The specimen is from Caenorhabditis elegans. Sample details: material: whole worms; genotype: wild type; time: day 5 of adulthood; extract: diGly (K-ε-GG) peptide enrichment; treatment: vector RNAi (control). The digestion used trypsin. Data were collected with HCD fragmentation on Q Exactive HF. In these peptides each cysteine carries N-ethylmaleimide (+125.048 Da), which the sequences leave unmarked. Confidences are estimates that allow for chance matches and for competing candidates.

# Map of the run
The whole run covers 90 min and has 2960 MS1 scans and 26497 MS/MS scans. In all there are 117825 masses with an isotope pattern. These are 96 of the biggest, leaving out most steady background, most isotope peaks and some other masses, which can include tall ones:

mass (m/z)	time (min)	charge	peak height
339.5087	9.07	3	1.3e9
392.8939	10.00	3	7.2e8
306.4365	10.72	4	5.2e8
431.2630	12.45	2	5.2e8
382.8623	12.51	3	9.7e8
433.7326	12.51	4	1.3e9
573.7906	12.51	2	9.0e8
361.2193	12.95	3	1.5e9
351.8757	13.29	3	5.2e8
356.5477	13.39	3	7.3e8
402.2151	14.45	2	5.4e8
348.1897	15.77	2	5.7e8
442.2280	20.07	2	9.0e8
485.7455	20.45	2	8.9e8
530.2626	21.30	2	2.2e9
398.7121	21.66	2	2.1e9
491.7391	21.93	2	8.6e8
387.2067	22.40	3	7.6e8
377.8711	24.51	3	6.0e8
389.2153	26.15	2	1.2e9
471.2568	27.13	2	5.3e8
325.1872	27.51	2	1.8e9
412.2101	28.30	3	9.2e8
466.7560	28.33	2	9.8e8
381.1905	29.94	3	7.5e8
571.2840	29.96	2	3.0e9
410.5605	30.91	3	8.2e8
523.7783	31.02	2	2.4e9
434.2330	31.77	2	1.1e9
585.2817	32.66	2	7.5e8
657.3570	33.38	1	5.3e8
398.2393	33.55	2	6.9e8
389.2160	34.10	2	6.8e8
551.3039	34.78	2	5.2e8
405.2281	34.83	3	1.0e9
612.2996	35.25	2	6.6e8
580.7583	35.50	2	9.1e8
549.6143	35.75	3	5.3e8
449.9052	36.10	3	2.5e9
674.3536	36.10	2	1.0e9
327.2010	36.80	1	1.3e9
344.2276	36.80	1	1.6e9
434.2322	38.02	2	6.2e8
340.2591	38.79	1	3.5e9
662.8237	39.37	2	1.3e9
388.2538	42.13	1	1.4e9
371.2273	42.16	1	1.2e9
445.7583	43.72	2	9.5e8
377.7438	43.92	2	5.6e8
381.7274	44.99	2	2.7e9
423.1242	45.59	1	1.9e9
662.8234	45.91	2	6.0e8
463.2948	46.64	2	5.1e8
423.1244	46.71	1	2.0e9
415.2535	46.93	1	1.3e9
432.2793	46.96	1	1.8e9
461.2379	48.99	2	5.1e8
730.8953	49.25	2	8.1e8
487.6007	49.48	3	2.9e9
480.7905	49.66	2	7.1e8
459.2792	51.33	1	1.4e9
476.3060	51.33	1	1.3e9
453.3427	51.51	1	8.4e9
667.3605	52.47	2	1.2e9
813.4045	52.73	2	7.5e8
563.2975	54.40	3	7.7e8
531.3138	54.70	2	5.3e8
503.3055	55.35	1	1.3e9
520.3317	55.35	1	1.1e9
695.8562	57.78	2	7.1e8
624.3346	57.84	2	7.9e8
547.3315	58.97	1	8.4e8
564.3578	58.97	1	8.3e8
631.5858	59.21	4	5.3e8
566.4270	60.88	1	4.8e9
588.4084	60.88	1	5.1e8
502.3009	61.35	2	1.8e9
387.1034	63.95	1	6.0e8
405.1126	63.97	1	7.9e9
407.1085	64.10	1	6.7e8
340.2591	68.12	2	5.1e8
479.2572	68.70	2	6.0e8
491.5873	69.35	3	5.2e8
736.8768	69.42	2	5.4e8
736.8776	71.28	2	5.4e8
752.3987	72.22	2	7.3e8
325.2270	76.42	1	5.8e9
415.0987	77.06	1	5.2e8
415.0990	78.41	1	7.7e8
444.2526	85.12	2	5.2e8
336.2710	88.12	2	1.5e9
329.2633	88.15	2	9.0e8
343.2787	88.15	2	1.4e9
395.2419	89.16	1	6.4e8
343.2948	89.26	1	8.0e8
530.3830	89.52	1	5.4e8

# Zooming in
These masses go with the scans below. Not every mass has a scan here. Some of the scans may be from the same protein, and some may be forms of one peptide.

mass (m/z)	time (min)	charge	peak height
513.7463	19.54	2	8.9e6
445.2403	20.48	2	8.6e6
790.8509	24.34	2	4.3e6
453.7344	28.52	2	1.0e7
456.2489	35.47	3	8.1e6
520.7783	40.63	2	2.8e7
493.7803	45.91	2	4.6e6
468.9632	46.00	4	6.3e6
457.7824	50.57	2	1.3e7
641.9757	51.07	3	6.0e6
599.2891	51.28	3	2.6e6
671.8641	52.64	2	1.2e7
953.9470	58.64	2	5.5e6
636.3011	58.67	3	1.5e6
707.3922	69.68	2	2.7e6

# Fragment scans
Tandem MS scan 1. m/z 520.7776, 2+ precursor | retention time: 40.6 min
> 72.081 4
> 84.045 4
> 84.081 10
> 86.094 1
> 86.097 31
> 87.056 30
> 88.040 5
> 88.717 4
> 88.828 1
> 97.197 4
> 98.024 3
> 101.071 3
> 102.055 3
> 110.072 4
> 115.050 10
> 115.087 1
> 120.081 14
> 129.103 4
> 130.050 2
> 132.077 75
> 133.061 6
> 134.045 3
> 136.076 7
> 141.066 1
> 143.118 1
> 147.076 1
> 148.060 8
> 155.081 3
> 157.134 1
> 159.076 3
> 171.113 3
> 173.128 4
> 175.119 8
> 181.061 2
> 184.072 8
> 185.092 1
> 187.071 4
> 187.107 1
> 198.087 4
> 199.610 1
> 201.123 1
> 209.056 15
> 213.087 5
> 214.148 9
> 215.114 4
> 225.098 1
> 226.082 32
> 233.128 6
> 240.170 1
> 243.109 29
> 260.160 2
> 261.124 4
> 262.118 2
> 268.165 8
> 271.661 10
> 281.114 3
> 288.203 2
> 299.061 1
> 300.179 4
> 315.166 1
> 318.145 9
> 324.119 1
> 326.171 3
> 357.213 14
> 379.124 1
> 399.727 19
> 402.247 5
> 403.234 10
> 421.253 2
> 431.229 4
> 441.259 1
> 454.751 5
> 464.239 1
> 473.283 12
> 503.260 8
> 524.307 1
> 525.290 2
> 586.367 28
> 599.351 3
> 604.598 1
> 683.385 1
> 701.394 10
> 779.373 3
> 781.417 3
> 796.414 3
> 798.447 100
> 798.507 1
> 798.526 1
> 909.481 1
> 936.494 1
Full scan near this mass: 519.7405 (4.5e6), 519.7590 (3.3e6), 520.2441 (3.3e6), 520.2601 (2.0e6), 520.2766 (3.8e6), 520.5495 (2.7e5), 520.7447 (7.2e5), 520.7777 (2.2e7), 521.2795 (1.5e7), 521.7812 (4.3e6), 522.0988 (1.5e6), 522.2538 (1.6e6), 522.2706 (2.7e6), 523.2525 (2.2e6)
Possible sequences: {"NQPDLANIR": 0.99}
Assignments: 175.119 y1, 288.203 y2, 402.247 y3, 473.283 y4, 586.367 y5, 701.394 y6, 798.447 y7, 399.727 y7²⁺, 243.109 b2, 683.385 y6-H2O, 781.417 y7-NH3, 909.481 y8-NH3, 454.751 y8-H2O²⁺, 225.098 b2-H2O, 226.082 b2-NH3, 87.056 a1, 215.114 a2, 185.092 PD-CO internal, 213.087 PD internal, 326.171 PDL internal, 84.045 immonium Q-NH3, 86.097 immonium L/I, 88.040 immonium D, 101.071 immonium Q

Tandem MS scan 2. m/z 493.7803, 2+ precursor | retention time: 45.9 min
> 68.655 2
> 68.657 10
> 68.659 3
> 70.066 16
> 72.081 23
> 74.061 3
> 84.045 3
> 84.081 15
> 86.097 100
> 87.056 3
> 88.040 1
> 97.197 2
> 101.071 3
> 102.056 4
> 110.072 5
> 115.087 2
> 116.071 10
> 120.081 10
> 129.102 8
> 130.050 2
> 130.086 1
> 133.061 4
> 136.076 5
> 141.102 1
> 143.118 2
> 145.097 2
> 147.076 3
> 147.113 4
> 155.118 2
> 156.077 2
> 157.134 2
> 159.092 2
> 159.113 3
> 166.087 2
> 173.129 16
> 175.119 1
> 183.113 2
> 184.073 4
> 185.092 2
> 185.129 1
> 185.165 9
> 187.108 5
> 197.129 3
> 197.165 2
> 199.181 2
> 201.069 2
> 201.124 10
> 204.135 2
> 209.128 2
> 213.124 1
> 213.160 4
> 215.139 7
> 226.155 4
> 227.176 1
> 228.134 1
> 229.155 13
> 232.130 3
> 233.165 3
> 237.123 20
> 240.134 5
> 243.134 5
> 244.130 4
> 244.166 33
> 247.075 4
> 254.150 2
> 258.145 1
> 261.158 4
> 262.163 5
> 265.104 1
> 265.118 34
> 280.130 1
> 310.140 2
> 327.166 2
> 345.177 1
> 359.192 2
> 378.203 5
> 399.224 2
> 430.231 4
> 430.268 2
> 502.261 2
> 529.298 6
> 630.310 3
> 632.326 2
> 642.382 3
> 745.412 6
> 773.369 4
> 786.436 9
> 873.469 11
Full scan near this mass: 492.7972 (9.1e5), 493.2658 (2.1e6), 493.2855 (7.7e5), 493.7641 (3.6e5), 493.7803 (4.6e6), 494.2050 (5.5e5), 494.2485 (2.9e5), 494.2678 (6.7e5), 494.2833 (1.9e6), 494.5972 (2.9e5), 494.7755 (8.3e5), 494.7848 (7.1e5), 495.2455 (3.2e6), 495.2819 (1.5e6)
Possible sequences: {"LSGSLGLDPK": 0.99}
Assignments: 147.113 y1, 244.166 y2, 359.192 y3, 529.298 y5, 642.382 y6, 786.436 y8, 873.469 y9, 201.124 b2, 258.145 b3, 345.177 b4, 129.102 y1-H2O, 130.086 y1-NH3, 226.155 y2-H2O, 183.113 b2-H2O, 240.134 b3-H2O, 327.166 b4-H2O, 173.129 a2, 399.224 LGLD internal, 70.066 immonium P, 84.081 immonium K-NH3, 86.097 immonium L/I, 88.040 immonium D

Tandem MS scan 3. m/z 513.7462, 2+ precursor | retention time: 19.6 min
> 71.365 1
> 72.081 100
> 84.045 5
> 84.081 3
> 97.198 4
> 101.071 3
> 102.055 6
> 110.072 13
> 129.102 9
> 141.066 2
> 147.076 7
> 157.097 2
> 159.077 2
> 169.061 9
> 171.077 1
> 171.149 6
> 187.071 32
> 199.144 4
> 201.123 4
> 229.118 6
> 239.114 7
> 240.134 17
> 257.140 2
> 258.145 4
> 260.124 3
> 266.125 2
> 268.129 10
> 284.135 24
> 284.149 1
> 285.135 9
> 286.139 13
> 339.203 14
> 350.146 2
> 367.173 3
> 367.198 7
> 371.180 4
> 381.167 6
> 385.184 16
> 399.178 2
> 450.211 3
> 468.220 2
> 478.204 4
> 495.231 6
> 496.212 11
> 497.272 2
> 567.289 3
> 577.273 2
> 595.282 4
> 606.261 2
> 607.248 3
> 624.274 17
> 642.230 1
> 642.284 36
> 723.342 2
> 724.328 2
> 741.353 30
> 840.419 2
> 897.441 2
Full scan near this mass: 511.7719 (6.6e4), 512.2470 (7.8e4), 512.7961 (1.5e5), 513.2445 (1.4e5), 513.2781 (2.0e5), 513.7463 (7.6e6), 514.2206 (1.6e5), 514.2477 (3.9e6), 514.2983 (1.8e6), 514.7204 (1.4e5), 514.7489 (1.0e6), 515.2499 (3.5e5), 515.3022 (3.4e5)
Possible sequences: {"EGVVEQTHQ": 0.99}
Assignments: 147.076 y1, 284.135 y2, 385.184 y3, 642.284 y5, 741.353 y6, 371.180 y6²⁺, 840.419 y7, 897.441 y8, 187.071 b2, 286.139 b3, 266.125 y2-H2O, 367.173 y3-H2O, 495.231 y4-H2O, 496.212 y4-NH3, 624.274 y5-H2O, 723.342 y6-H2O, 724.328 y6-NH3, 169.061 b2-H2O, 268.129 b3-H2O, 367.198 b4-H2O, 102.055 a1, 159.077 a2, 258.145 a3, 129.102 GV-CO internal, 157.097 GV internal, 171.149 VV-CO internal, 199.144 VV internal, 201.123 VE-CO internal, 229.118 VE internal, 239.114 TH internal, 72.081 immonium V, 84.045 immonium E-H2O, 101.071 immonium Q, 110.072 immonium H

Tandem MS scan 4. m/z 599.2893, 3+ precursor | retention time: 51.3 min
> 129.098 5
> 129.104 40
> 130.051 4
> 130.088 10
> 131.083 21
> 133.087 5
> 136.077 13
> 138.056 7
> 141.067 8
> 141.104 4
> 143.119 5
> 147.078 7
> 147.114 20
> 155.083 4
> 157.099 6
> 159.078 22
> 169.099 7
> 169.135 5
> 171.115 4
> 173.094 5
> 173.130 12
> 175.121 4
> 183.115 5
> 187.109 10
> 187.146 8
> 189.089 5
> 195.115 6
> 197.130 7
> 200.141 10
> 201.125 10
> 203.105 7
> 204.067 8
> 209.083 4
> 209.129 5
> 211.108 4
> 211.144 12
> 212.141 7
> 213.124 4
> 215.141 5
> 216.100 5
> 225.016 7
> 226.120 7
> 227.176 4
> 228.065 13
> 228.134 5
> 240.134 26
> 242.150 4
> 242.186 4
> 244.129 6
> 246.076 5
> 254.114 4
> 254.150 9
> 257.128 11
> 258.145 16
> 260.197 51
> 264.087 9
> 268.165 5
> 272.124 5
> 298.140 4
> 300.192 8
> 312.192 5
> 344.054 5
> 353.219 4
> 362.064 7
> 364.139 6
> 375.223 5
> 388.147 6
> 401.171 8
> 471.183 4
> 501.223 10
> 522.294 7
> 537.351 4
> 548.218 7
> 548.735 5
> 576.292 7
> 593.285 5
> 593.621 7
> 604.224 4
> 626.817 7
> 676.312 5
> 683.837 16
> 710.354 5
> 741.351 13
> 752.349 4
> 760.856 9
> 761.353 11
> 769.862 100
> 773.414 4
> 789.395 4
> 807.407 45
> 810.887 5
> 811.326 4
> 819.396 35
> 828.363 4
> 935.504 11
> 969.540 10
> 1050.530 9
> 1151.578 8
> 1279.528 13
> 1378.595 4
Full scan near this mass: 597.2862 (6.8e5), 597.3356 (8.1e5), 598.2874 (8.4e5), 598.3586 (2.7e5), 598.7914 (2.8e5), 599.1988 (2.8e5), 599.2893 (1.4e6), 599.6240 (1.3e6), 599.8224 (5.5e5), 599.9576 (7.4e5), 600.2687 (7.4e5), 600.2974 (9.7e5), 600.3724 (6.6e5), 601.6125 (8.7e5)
Possible sequences: {"GTVGDNTTDKPGMFDLK": 0.99}
Assignments: 147.114 y1, 260.197 y2, 375.223 y3, 522.294 y4, 710.354 y6, 807.407 y7, 935.504 y8, 1050.530 y9, 1151.578 y10, 576.292 y10²⁺, 626.817 y11²⁺, 683.837 y12²⁺, 741.351 y13²⁺, 769.862 y14²⁺, 819.396 y15²⁺, 159.078 b2, 258.145 b3, 129.104 y1-H2O, 130.088 y1-NH3, 242.186 y2-H2O, 789.395 y7-H2O, 760.856 y14-H2O²⁺, 761.353 y14-NH3²⁺, 810.887 y15-NH3²⁺, 141.067 b2-H2O, 240.134 b3-H2O, 131.083 a2, 593.285 parent-H2O³⁺, 155.083 PG internal, 157.099 VG internal, 173.130 TV-CO internal, 183.115 TV-H2O internal, 201.125 TV internal, 203.105 TT internal, 216.100 NT internal, 244.129 DK internal, 272.124 VGD internal, 388.147 GDNT internal, 548.218 PGMFD internal, 593.621 parent-H2O³⁺ 13C

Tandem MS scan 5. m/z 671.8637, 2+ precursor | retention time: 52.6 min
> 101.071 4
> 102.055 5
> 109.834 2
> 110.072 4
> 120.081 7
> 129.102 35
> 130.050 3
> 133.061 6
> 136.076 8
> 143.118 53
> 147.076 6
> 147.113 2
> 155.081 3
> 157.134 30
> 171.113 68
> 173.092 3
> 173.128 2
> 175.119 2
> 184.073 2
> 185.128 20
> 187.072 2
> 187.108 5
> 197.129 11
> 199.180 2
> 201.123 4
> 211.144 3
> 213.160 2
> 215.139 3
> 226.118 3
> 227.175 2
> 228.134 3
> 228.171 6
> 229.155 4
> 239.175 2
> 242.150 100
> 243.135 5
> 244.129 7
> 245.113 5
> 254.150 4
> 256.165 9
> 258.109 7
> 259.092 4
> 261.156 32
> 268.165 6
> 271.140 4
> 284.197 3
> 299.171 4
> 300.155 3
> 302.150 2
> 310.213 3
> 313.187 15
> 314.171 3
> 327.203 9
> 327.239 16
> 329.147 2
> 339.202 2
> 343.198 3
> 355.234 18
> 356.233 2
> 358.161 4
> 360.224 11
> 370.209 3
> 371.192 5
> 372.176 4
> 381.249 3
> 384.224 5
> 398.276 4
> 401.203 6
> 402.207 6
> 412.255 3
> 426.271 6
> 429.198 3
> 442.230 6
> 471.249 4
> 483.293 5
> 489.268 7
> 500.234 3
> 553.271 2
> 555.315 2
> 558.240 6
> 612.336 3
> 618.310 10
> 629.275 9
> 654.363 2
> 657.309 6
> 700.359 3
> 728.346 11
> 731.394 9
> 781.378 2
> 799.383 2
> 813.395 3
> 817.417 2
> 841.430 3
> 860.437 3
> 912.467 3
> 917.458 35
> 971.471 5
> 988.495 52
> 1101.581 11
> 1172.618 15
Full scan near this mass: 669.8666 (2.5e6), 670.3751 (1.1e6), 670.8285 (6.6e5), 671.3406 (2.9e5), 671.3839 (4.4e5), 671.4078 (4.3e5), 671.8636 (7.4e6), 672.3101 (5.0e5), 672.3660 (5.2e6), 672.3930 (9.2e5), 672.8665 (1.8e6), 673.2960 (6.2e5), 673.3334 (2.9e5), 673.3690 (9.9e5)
Possible sequences: {"AVAIAGEIEEVKN": 0.99}
Assignments: 133.061 y1, 261.156 y2, 360.224 y3, 489.268 y4, 618.310 y5, 731.394 y6, 860.437 y7, 917.458 y8, 988.495 y9, 1101.581 y10, 1172.618 y11, 171.113 b2, 242.150 b3, 355.234 b4, 426.271 b5, 483.293 b6, 612.336 b7, 244.129 y2-NH3, 343.198 y3-NH3, 971.471 y9-NH3, 143.118 a2, 327.239 a4, 398.276 a5, 157.134 AI-CO internal, 185.128 AI internal, 187.072 GE internal, 215.139 EI-CO internal, 228.171 VK internal, 243.135 EI internal, 256.165 AIA internal, 258.109 AGE internal, 259.092 EE internal, 284.197 VAI internal, 300.155 GEI internal, 313.187 AIAG internal, 358.161 EEV internal, 371.192 IAGE internal, 372.176 EIE internal, 429.198 GEIE internal, 102.055 immonium E

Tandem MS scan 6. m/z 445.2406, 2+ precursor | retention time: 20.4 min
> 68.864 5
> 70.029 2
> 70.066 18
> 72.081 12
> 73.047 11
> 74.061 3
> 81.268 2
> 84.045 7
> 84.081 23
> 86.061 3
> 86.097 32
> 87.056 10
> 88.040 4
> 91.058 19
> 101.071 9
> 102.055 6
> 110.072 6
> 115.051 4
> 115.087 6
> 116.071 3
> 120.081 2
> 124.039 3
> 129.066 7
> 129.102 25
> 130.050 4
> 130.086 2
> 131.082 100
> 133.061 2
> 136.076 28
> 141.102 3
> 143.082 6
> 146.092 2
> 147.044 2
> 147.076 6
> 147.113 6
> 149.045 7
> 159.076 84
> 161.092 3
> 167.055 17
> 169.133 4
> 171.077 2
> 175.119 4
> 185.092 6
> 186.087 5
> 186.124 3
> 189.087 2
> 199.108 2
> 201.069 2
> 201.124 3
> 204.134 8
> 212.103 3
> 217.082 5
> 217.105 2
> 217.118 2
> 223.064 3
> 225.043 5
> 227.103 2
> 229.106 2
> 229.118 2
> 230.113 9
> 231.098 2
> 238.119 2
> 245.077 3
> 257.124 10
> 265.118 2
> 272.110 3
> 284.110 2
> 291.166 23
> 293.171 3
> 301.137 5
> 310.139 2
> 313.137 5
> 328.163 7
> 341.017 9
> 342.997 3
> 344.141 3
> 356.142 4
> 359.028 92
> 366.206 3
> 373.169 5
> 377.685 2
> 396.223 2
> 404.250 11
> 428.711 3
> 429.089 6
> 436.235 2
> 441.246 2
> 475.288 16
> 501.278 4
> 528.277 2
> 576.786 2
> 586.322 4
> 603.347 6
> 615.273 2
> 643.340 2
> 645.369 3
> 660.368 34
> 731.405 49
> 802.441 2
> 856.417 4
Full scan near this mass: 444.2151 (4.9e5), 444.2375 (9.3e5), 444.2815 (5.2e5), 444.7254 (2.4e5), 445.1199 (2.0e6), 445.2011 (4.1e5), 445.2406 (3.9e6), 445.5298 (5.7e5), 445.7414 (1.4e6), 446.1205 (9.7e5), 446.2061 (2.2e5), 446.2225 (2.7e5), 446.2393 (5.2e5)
Possible sequences: {"SAAGQALSGK": 0.99}
Assignments: 147.113 y1, 204.134 y2, 291.166 y3, 404.250 y4, 475.288 y5, 603.347 y6, 660.368 y7, 731.405 y8, 366.206 y8²⁺, 802.441 y9, 159.076 b2, 230.113 b3, 129.102 y1-H2O, 130.086 y1-NH3, 186.124 y2-H2O, 586.322 y6-NH3, 293.171 y6-H2O²⁺, 643.340 y7-NH3, 212.103 b3-H2O, 131.082 a2, 436.235 parent-H2O²⁺, 115.087 AA-CO internal, 129.066 AG internal, 143.082 AA internal, 186.087 GQ internal, 201.124 LS internal, 257.124 AGQ internal, 328.163 AAGQ internal, 84.045 immonium Q-NH3, 84.081 immonium K-NH3, 86.097 immonium L/I, 101.071 immonium Q

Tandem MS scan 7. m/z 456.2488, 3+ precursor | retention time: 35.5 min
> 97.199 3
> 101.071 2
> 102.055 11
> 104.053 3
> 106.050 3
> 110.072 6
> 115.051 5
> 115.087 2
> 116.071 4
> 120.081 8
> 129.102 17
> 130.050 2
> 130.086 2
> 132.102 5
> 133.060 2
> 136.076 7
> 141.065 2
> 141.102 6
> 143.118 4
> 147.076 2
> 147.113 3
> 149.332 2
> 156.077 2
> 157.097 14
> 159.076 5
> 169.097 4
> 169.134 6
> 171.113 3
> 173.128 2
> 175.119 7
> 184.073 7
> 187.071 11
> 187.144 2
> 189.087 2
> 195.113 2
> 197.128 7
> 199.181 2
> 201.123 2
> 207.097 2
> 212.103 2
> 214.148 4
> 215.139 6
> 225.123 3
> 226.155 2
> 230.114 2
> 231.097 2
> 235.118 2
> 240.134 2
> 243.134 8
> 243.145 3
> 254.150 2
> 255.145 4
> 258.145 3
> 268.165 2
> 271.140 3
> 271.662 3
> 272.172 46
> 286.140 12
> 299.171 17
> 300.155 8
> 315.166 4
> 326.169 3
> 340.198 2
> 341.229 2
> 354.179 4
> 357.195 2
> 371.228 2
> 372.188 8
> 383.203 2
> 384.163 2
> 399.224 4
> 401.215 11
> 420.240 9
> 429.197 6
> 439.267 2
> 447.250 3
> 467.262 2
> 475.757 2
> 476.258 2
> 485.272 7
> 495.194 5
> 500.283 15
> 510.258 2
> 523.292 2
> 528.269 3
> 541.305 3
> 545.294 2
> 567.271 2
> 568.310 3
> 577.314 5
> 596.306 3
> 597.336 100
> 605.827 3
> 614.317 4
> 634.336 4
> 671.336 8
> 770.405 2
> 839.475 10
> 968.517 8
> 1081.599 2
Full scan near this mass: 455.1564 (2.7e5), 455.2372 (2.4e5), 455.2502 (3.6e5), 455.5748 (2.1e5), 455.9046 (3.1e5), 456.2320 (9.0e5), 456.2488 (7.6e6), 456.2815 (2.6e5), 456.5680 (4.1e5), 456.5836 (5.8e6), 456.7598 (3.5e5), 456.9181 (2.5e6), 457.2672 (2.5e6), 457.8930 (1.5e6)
Possible sequences: {"VGELEK(gg)PVEPR": 0.99}
Assignments: 175.119 y1, 272.172 y2, 401.215 y3, 500.283 y4, 597.336 y5, 299.171 y5²⁺, 839.475 y6, 420.240 y6²⁺, 968.517 y7, 1081.599 y8, 541.305 y8²⁺, 605.827 y9²⁺, 634.336 y10²⁺, 157.097 b2, 286.140 b3, 399.224 b4, 528.269 b5, 770.405 b6, 255.145 y2-NH3, 383.203 y3-H2O, 475.757 y7-H2O²⁺, 510.258 b5-H2O, 129.102 a2, 258.145 a3, 371.228 a4, 159.076 GE-CO internal, 169.134 PV-CO internal, 187.071 GE internal, 197.128 PV internal, 215.139 EL-CO internal, 225.123 EL-H2O internal, 243.134 EL internal, 300.155 GEL internal, 326.169 PVE internal, 340.198 K(gg)P internal, 354.179 EK(gg)-H2O internal, 372.188 EK(gg) internal, 429.197 GELE internal, 439.267 K(gg)PV internal, 467.262 LEK(gg)-H2O internal, 485.272 LEK(gg) internal, 568.310 EK(gg)PV internal, 614.317 ELEK(gg) internal, 102.055 immonium E, 476.258 y7-H2O²⁺ 13C

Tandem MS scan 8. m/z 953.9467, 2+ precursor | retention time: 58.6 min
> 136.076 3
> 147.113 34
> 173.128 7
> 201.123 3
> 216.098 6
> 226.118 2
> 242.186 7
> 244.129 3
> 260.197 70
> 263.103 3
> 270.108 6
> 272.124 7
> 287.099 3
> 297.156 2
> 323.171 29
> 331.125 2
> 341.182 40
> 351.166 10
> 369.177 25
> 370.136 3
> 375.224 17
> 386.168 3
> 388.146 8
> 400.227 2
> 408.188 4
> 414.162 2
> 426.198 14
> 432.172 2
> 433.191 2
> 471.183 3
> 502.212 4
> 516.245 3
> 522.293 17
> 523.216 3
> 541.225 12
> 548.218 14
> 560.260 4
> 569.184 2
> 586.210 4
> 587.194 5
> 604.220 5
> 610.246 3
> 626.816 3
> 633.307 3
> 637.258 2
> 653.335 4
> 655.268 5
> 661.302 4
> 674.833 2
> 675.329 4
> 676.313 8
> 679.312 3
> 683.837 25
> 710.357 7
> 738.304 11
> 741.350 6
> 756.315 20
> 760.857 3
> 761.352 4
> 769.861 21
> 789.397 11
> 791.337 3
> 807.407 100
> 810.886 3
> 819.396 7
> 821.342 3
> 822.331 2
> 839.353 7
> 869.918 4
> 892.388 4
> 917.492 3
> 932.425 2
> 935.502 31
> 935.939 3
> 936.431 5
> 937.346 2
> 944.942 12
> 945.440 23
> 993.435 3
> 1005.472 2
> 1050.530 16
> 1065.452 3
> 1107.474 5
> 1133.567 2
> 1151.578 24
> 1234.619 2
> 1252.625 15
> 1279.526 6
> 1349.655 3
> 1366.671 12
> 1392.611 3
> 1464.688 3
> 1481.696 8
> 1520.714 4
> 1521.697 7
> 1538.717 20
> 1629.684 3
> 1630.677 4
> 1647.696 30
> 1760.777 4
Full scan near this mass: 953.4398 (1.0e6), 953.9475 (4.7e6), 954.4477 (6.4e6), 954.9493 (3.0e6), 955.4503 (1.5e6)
Against scan 4, this peptide measures about 111.03 Da heavier. The peaks in common include that scan's y8, y9, y10, y11²⁺, y12²⁺, y13²⁺, y14²⁺ and y15²⁺. Moved by the same mass: that scan's b2 to 270.108 (b3 here), b3 to 369.177 (b4 here).
Possible sequences: {"(pyro)-QGTVGDNTTDKPGMFDLK": 0.99}
Assignments: 147.113 y1, 260.197 y2, 375.224 y3, 522.293 y4, 653.335 y5, 710.357 y6, 807.407 y7, 935.502 y8, 1050.530 y9, 1151.578 y10, 1252.625 y11, 626.816 y11²⁺, 1366.671 y12, 683.837 y12²⁺, 1481.696 y13, 741.350 y13²⁺, 1538.717 y14, 769.861 y14²⁺, 819.396 y15²⁺, 869.918 y16²⁺, 270.108 b3, 369.177 b4, 426.198 b5, 541.225 b6, 655.268 b7, 756.315 b8, 1647.696 b16, 1760.777 b17, 242.186 y2-H2O, 789.397 y7-H2O, 917.492 y8-H2O, 1133.567 y10-H2O, 1234.619 y11-H2O, 674.833 y12-H2O²⁺, 675.329 y12-NH3²⁺, 1520.714 y14-H2O, 1521.697 y14-NH3, 760.857 y14-H2O²⁺, 761.352 y14-NH3²⁺, 810.886 y15-NH3²⁺, 351.166 b4-H2O, 408.188 b5-H2O, 523.216 b6-H2O, 637.258 b7-H2O, 738.304 b8-H2O, 839.353 b9-H2O, 1629.684 b16-H2O, 1630.677 b16-NH3, 341.182 a4, 944.942 parent-H2O²⁺, 945.440 parent-NH3²⁺, 173.128 TV-CO internal, 201.123 TV internal, 216.098 NT internal, 244.129 DK internal, 263.103 FD internal, 272.124 VGD internal, 287.099 GDN internal, 331.125 DNT internal, 386.168 VGDN internal, 388.146 GDNT internal, 432.172 DNTT internal, 433.191 PGMF internal, 548.218 PGMFD internal, 661.302 PGMFDL internal

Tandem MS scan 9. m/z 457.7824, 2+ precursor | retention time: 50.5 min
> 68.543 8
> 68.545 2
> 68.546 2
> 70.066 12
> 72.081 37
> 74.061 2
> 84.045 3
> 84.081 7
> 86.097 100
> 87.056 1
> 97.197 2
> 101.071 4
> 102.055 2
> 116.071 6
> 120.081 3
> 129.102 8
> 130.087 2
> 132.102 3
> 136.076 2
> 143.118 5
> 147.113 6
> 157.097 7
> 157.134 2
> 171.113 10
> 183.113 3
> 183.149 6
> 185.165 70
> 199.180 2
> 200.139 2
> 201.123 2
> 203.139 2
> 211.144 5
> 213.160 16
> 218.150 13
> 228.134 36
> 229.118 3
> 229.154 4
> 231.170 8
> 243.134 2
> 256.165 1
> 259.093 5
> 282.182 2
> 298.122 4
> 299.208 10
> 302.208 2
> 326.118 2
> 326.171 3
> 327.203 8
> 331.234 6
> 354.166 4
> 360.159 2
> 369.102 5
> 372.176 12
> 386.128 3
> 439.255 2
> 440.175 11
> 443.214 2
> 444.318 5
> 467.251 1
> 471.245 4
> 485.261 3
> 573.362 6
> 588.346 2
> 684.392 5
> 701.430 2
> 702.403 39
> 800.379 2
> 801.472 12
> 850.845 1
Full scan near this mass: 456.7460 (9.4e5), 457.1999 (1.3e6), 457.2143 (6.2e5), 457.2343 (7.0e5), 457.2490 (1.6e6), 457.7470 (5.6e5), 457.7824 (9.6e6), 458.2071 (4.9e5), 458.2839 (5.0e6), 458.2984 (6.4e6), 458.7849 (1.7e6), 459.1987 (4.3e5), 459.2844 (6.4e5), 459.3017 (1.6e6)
Possible sequences: {"LVEELIAK": 0.99}
Assignments: 147.113 y1, 218.150 y2, 331.234 y3, 444.318 y4, 573.362 y5, 702.403 y6, 801.472 y7, 213.160 b2, 471.245 b4, 129.102 y1-H2O, 130.087 y1-NH3, 200.139 y2-H2O, 201.123 y2-NH3, 684.392 y6-H2O, 185.165 a2, 229.118 VE internal, 243.134 EL internal, 259.093 EE internal, 354.166 EEL-H2O internal, 372.176 EEL internal, 485.261 EELI internal, 72.081 immonium V, 84.045 immonium E-H2O, 84.081 immonium K-NH3, 86.097 immonium L/I, 102.055 immonium E

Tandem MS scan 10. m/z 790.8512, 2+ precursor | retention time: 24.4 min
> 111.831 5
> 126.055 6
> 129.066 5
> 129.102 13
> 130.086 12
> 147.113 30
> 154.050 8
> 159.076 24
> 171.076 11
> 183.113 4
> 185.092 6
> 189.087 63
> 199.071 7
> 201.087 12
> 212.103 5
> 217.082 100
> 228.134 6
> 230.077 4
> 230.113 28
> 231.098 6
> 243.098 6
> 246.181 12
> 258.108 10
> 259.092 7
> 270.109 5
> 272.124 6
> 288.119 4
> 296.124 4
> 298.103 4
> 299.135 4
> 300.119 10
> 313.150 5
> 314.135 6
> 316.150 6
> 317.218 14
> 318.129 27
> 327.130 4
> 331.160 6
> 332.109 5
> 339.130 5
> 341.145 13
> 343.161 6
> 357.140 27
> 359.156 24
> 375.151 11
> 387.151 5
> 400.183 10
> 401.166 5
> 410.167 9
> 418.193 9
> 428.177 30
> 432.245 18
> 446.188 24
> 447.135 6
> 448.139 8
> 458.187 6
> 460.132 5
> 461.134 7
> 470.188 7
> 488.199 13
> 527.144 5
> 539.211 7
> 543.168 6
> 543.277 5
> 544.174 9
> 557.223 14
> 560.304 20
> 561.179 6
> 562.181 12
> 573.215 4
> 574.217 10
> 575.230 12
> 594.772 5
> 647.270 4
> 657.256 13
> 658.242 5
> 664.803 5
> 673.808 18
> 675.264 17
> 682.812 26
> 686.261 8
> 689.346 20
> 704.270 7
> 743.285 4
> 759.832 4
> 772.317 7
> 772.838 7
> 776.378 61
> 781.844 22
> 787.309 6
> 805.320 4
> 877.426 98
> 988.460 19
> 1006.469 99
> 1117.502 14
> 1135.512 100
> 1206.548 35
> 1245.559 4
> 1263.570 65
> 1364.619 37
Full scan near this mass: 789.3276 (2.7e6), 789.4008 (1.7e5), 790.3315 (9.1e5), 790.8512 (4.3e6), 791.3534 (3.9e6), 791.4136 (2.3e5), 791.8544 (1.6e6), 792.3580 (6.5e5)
Possible sequences: {"SETGAEETSEQDAVK": 0.99}
Assignments: 147.113 y1, 246.181 y2, 317.218 y3, 432.245 y4, 560.304 y5, 689.346 y6, 776.378 y7, 877.426 y8, 1006.469 y9, 1135.512 y10, 1206.548 y11, 1263.570 y12, 1364.619 y13, 682.812 y13²⁺, 217.082 b2, 318.129 b3, 375.151 b4, 446.188 b5, 575.230 b6, 704.270 b7, 805.320 b8, 129.102 y1-H2O, 130.086 y1-NH3, 543.277 y5-NH3, 988.460 y9-H2O, 1117.502 y10-H2O, 594.772 y11-H2O²⁺, 1245.559 y12-H2O, 673.808 y13-H2O²⁺, 199.071 b2-H2O, 300.119 b3-H2O, 357.140 b4-H2O, 428.177 b5-H2O, 557.223 b6-H2O, 686.261 b7-H2O, 787.309 b8-H2O, 189.087 a2, 418.193 a5, 781.844 parent-H2O²⁺, 129.066 GA internal, 159.076 TG internal, 201.087 AE internal, 212.103 TGA-H2O internal, 230.113 TGA internal, 231.098 ET internal, 258.108 EQ internal, 259.092 EE internal, 270.109 ETG-H2O internal, 288.119 ETG internal, 359.156 ETGA internal, 387.151 GAEE internal

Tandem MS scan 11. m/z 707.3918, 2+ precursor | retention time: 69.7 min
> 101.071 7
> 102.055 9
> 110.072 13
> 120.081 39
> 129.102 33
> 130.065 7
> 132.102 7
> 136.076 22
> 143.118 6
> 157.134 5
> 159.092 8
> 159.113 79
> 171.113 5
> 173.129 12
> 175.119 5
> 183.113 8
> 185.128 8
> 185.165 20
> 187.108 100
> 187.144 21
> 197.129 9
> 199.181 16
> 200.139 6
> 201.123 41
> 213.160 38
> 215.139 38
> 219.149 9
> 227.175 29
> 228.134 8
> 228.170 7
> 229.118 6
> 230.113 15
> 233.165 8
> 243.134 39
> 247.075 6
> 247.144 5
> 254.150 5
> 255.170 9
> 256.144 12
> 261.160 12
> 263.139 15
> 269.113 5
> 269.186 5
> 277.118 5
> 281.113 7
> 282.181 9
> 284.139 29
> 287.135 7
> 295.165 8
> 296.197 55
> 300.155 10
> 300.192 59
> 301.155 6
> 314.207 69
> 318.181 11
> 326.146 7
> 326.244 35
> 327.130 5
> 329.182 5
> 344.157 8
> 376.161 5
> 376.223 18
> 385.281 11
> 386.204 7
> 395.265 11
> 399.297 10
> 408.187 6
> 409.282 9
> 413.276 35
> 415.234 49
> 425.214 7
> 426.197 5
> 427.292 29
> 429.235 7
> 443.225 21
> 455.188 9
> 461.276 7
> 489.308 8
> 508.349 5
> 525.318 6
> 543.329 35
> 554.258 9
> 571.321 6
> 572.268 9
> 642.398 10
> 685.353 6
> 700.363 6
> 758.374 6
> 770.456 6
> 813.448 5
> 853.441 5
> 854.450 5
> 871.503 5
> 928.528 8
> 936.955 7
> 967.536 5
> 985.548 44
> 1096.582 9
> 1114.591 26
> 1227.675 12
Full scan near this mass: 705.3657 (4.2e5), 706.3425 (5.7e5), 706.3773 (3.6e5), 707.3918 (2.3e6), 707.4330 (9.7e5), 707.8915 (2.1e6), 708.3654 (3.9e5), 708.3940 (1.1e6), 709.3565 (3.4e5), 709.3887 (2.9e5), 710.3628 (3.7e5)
Possible sequences: {"SVLEGGTQVKPWL": 0.99}
Assignments: 132.102 y1, 318.181 y2, 415.234 y3, 543.329 y4, 642.398 y5, 770.456 y6, 871.503 y7, 928.528 y8, 985.548 y9, 1114.591 y10, 1227.675 y11, 187.108 b2, 300.192 b3, 429.235 b4, 525.318 y4-H2O, 967.536 y9-H2O, 282.181 b3-H2O, 853.441 b9-H2O, 159.113 a2, 287.135 GTQ internal, 300.155 LEG internal, 329.182 TQV internal, 344.157 GGTQ internal, 386.204 GTQV internal, 101.071 immonium Q, 102.055 immonium E, 159.092 immonium W

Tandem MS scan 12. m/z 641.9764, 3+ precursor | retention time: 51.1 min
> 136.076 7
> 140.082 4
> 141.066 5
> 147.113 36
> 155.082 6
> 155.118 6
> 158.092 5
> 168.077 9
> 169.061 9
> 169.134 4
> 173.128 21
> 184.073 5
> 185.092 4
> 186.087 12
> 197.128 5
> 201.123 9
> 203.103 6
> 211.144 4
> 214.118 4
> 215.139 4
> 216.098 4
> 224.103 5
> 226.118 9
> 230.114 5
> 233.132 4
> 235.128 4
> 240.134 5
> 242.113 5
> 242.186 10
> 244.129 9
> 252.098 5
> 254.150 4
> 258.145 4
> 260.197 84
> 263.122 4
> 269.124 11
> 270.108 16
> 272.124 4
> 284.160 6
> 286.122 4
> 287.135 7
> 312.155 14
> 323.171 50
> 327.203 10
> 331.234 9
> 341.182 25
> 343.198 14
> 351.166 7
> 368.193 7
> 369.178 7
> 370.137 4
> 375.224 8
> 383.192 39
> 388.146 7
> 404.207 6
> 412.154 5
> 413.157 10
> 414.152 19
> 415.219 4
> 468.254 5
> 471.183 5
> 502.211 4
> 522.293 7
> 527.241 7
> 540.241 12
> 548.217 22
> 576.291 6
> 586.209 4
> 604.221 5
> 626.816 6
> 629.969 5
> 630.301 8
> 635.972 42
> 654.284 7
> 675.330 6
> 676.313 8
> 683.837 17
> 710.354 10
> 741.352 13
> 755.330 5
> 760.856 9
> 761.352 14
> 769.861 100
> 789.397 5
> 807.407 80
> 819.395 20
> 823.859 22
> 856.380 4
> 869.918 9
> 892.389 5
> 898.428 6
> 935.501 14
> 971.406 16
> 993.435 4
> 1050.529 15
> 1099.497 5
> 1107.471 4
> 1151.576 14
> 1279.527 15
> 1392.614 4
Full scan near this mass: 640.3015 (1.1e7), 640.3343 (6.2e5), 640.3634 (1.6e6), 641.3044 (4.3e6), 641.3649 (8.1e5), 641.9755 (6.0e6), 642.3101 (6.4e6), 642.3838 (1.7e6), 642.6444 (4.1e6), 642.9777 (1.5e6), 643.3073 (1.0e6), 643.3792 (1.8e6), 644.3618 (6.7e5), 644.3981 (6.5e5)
Against scan 8, the neutral mass is about 17.03 Da heavier. Shared peaks include scan 8's y9, y10, y11²⁺, y12²⁺, y13²⁺, y14²⁺, y15²⁺ and y16²⁺. Moved by the same mass: that scan's b3 to 287.135.
Possible sequences: {"QGTVGDNTTDKPGMFDLK": 0.99}
Assignments: 147.113 y1, 260.197 y2, 375.224 y3, 522.293 y4, 710.354 y6, 807.407 y7, 404.207 y7²⁺, 935.501 y8, 468.254 y8²⁺, 1050.529 y9, 1151.576 y10, 576.291 y10²⁺, 626.816 y11²⁺, 683.837 y12²⁺, 741.352 y13²⁺, 769.861 y14²⁺, 819.395 y15²⁺, 869.918 y16²⁺, 898.428 y17²⁺, 186.087 b2, 287.135 b3, 242.186 y2-H2O, 789.397 y7-H2O, 675.330 y12-NH3²⁺, 760.856 y14-H2O²⁺, 761.352 y14-NH3²⁺, 168.077 b2-H2O, 169.061 b2-NH3, 269.124 b3-H2O, 270.108 b3-NH3, 368.193 b4-H2O, 369.178 b4-NH3, 540.241 b6-H2O, 654.284 b7-H2O, 755.330 b8-H2O, 856.380 b9-H2O, 971.406 b10-H2O, 1099.497 b11-H2O, 823.859 b16-H2O²⁺, 158.092 a2, 635.972 parent-H2O³⁺, 155.082 PG internal, 173.128 TV-CO internal, 185.092 TT-H2O internal, 201.123 TV internal, 203.103 TT internal, 216.098 NT internal, 240.134 GTV-H2O internal, 244.129 DK internal, 258.145 GTV internal, 272.124 VGD internal, 286.122 PGM internal, 341.182 DKP internal, 388.146 GDNT internal, 548.217 PGMFD internal

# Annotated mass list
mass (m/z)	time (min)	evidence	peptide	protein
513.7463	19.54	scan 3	EGVVEQTHQ	C23G10.2
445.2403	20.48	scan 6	SAAGQALSGK	F08B12.4
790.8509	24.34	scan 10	SETGAEETSEQDAVK	C23G10.2
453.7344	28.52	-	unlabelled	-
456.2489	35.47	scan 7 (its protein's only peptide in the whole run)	VGELEK(gg)PVEPR	oac-20 (rests on one peptide)
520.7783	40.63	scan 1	NQPDLANIR	F08B12.4
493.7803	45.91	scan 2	LSGSLGLDPK	C23G10.2
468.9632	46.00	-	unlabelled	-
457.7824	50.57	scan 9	LVEELIAK	acbp-1
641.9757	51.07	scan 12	QGTVGDNTTDKPGMFDLK	acbp-1
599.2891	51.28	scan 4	GTVGDNTTDKPGMFDLK	acbp-1
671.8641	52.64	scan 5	AVAIAGEIEEVKN	C23G10.2
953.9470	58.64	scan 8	(pyro)-QGTVGDNTTDKPGMFDLK	acbp-1
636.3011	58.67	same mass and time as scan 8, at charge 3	(pyro)-QGTVGDNTTDKPGMFDLK	acbp-1
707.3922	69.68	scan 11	SVLEGGTQVKPWL	F08B12.4

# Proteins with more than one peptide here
- Scans 1, 6 and 11: 3 peptides of Uncharacterized protein F08B12.4 (F08B12.4, Q19191). These scans cover residues 19-28, 75-87 and 89-97 of its 102 residues.
- Scans 2, 3, 5 and 10: 4 peptides of RutC family protein C23G10.2 (C23G10.2, Q10121). These scans cover residues 14-28, 68-77, 83-91 and 159-171 of its 171 residues.
- Scans 4, 8, 9 and 12: 3 peptides of Acyl-CoA-binding protein homolog 1 (acbp-1, O01805). These scans cover residues 33-50 and 76-83 of its 86 residues.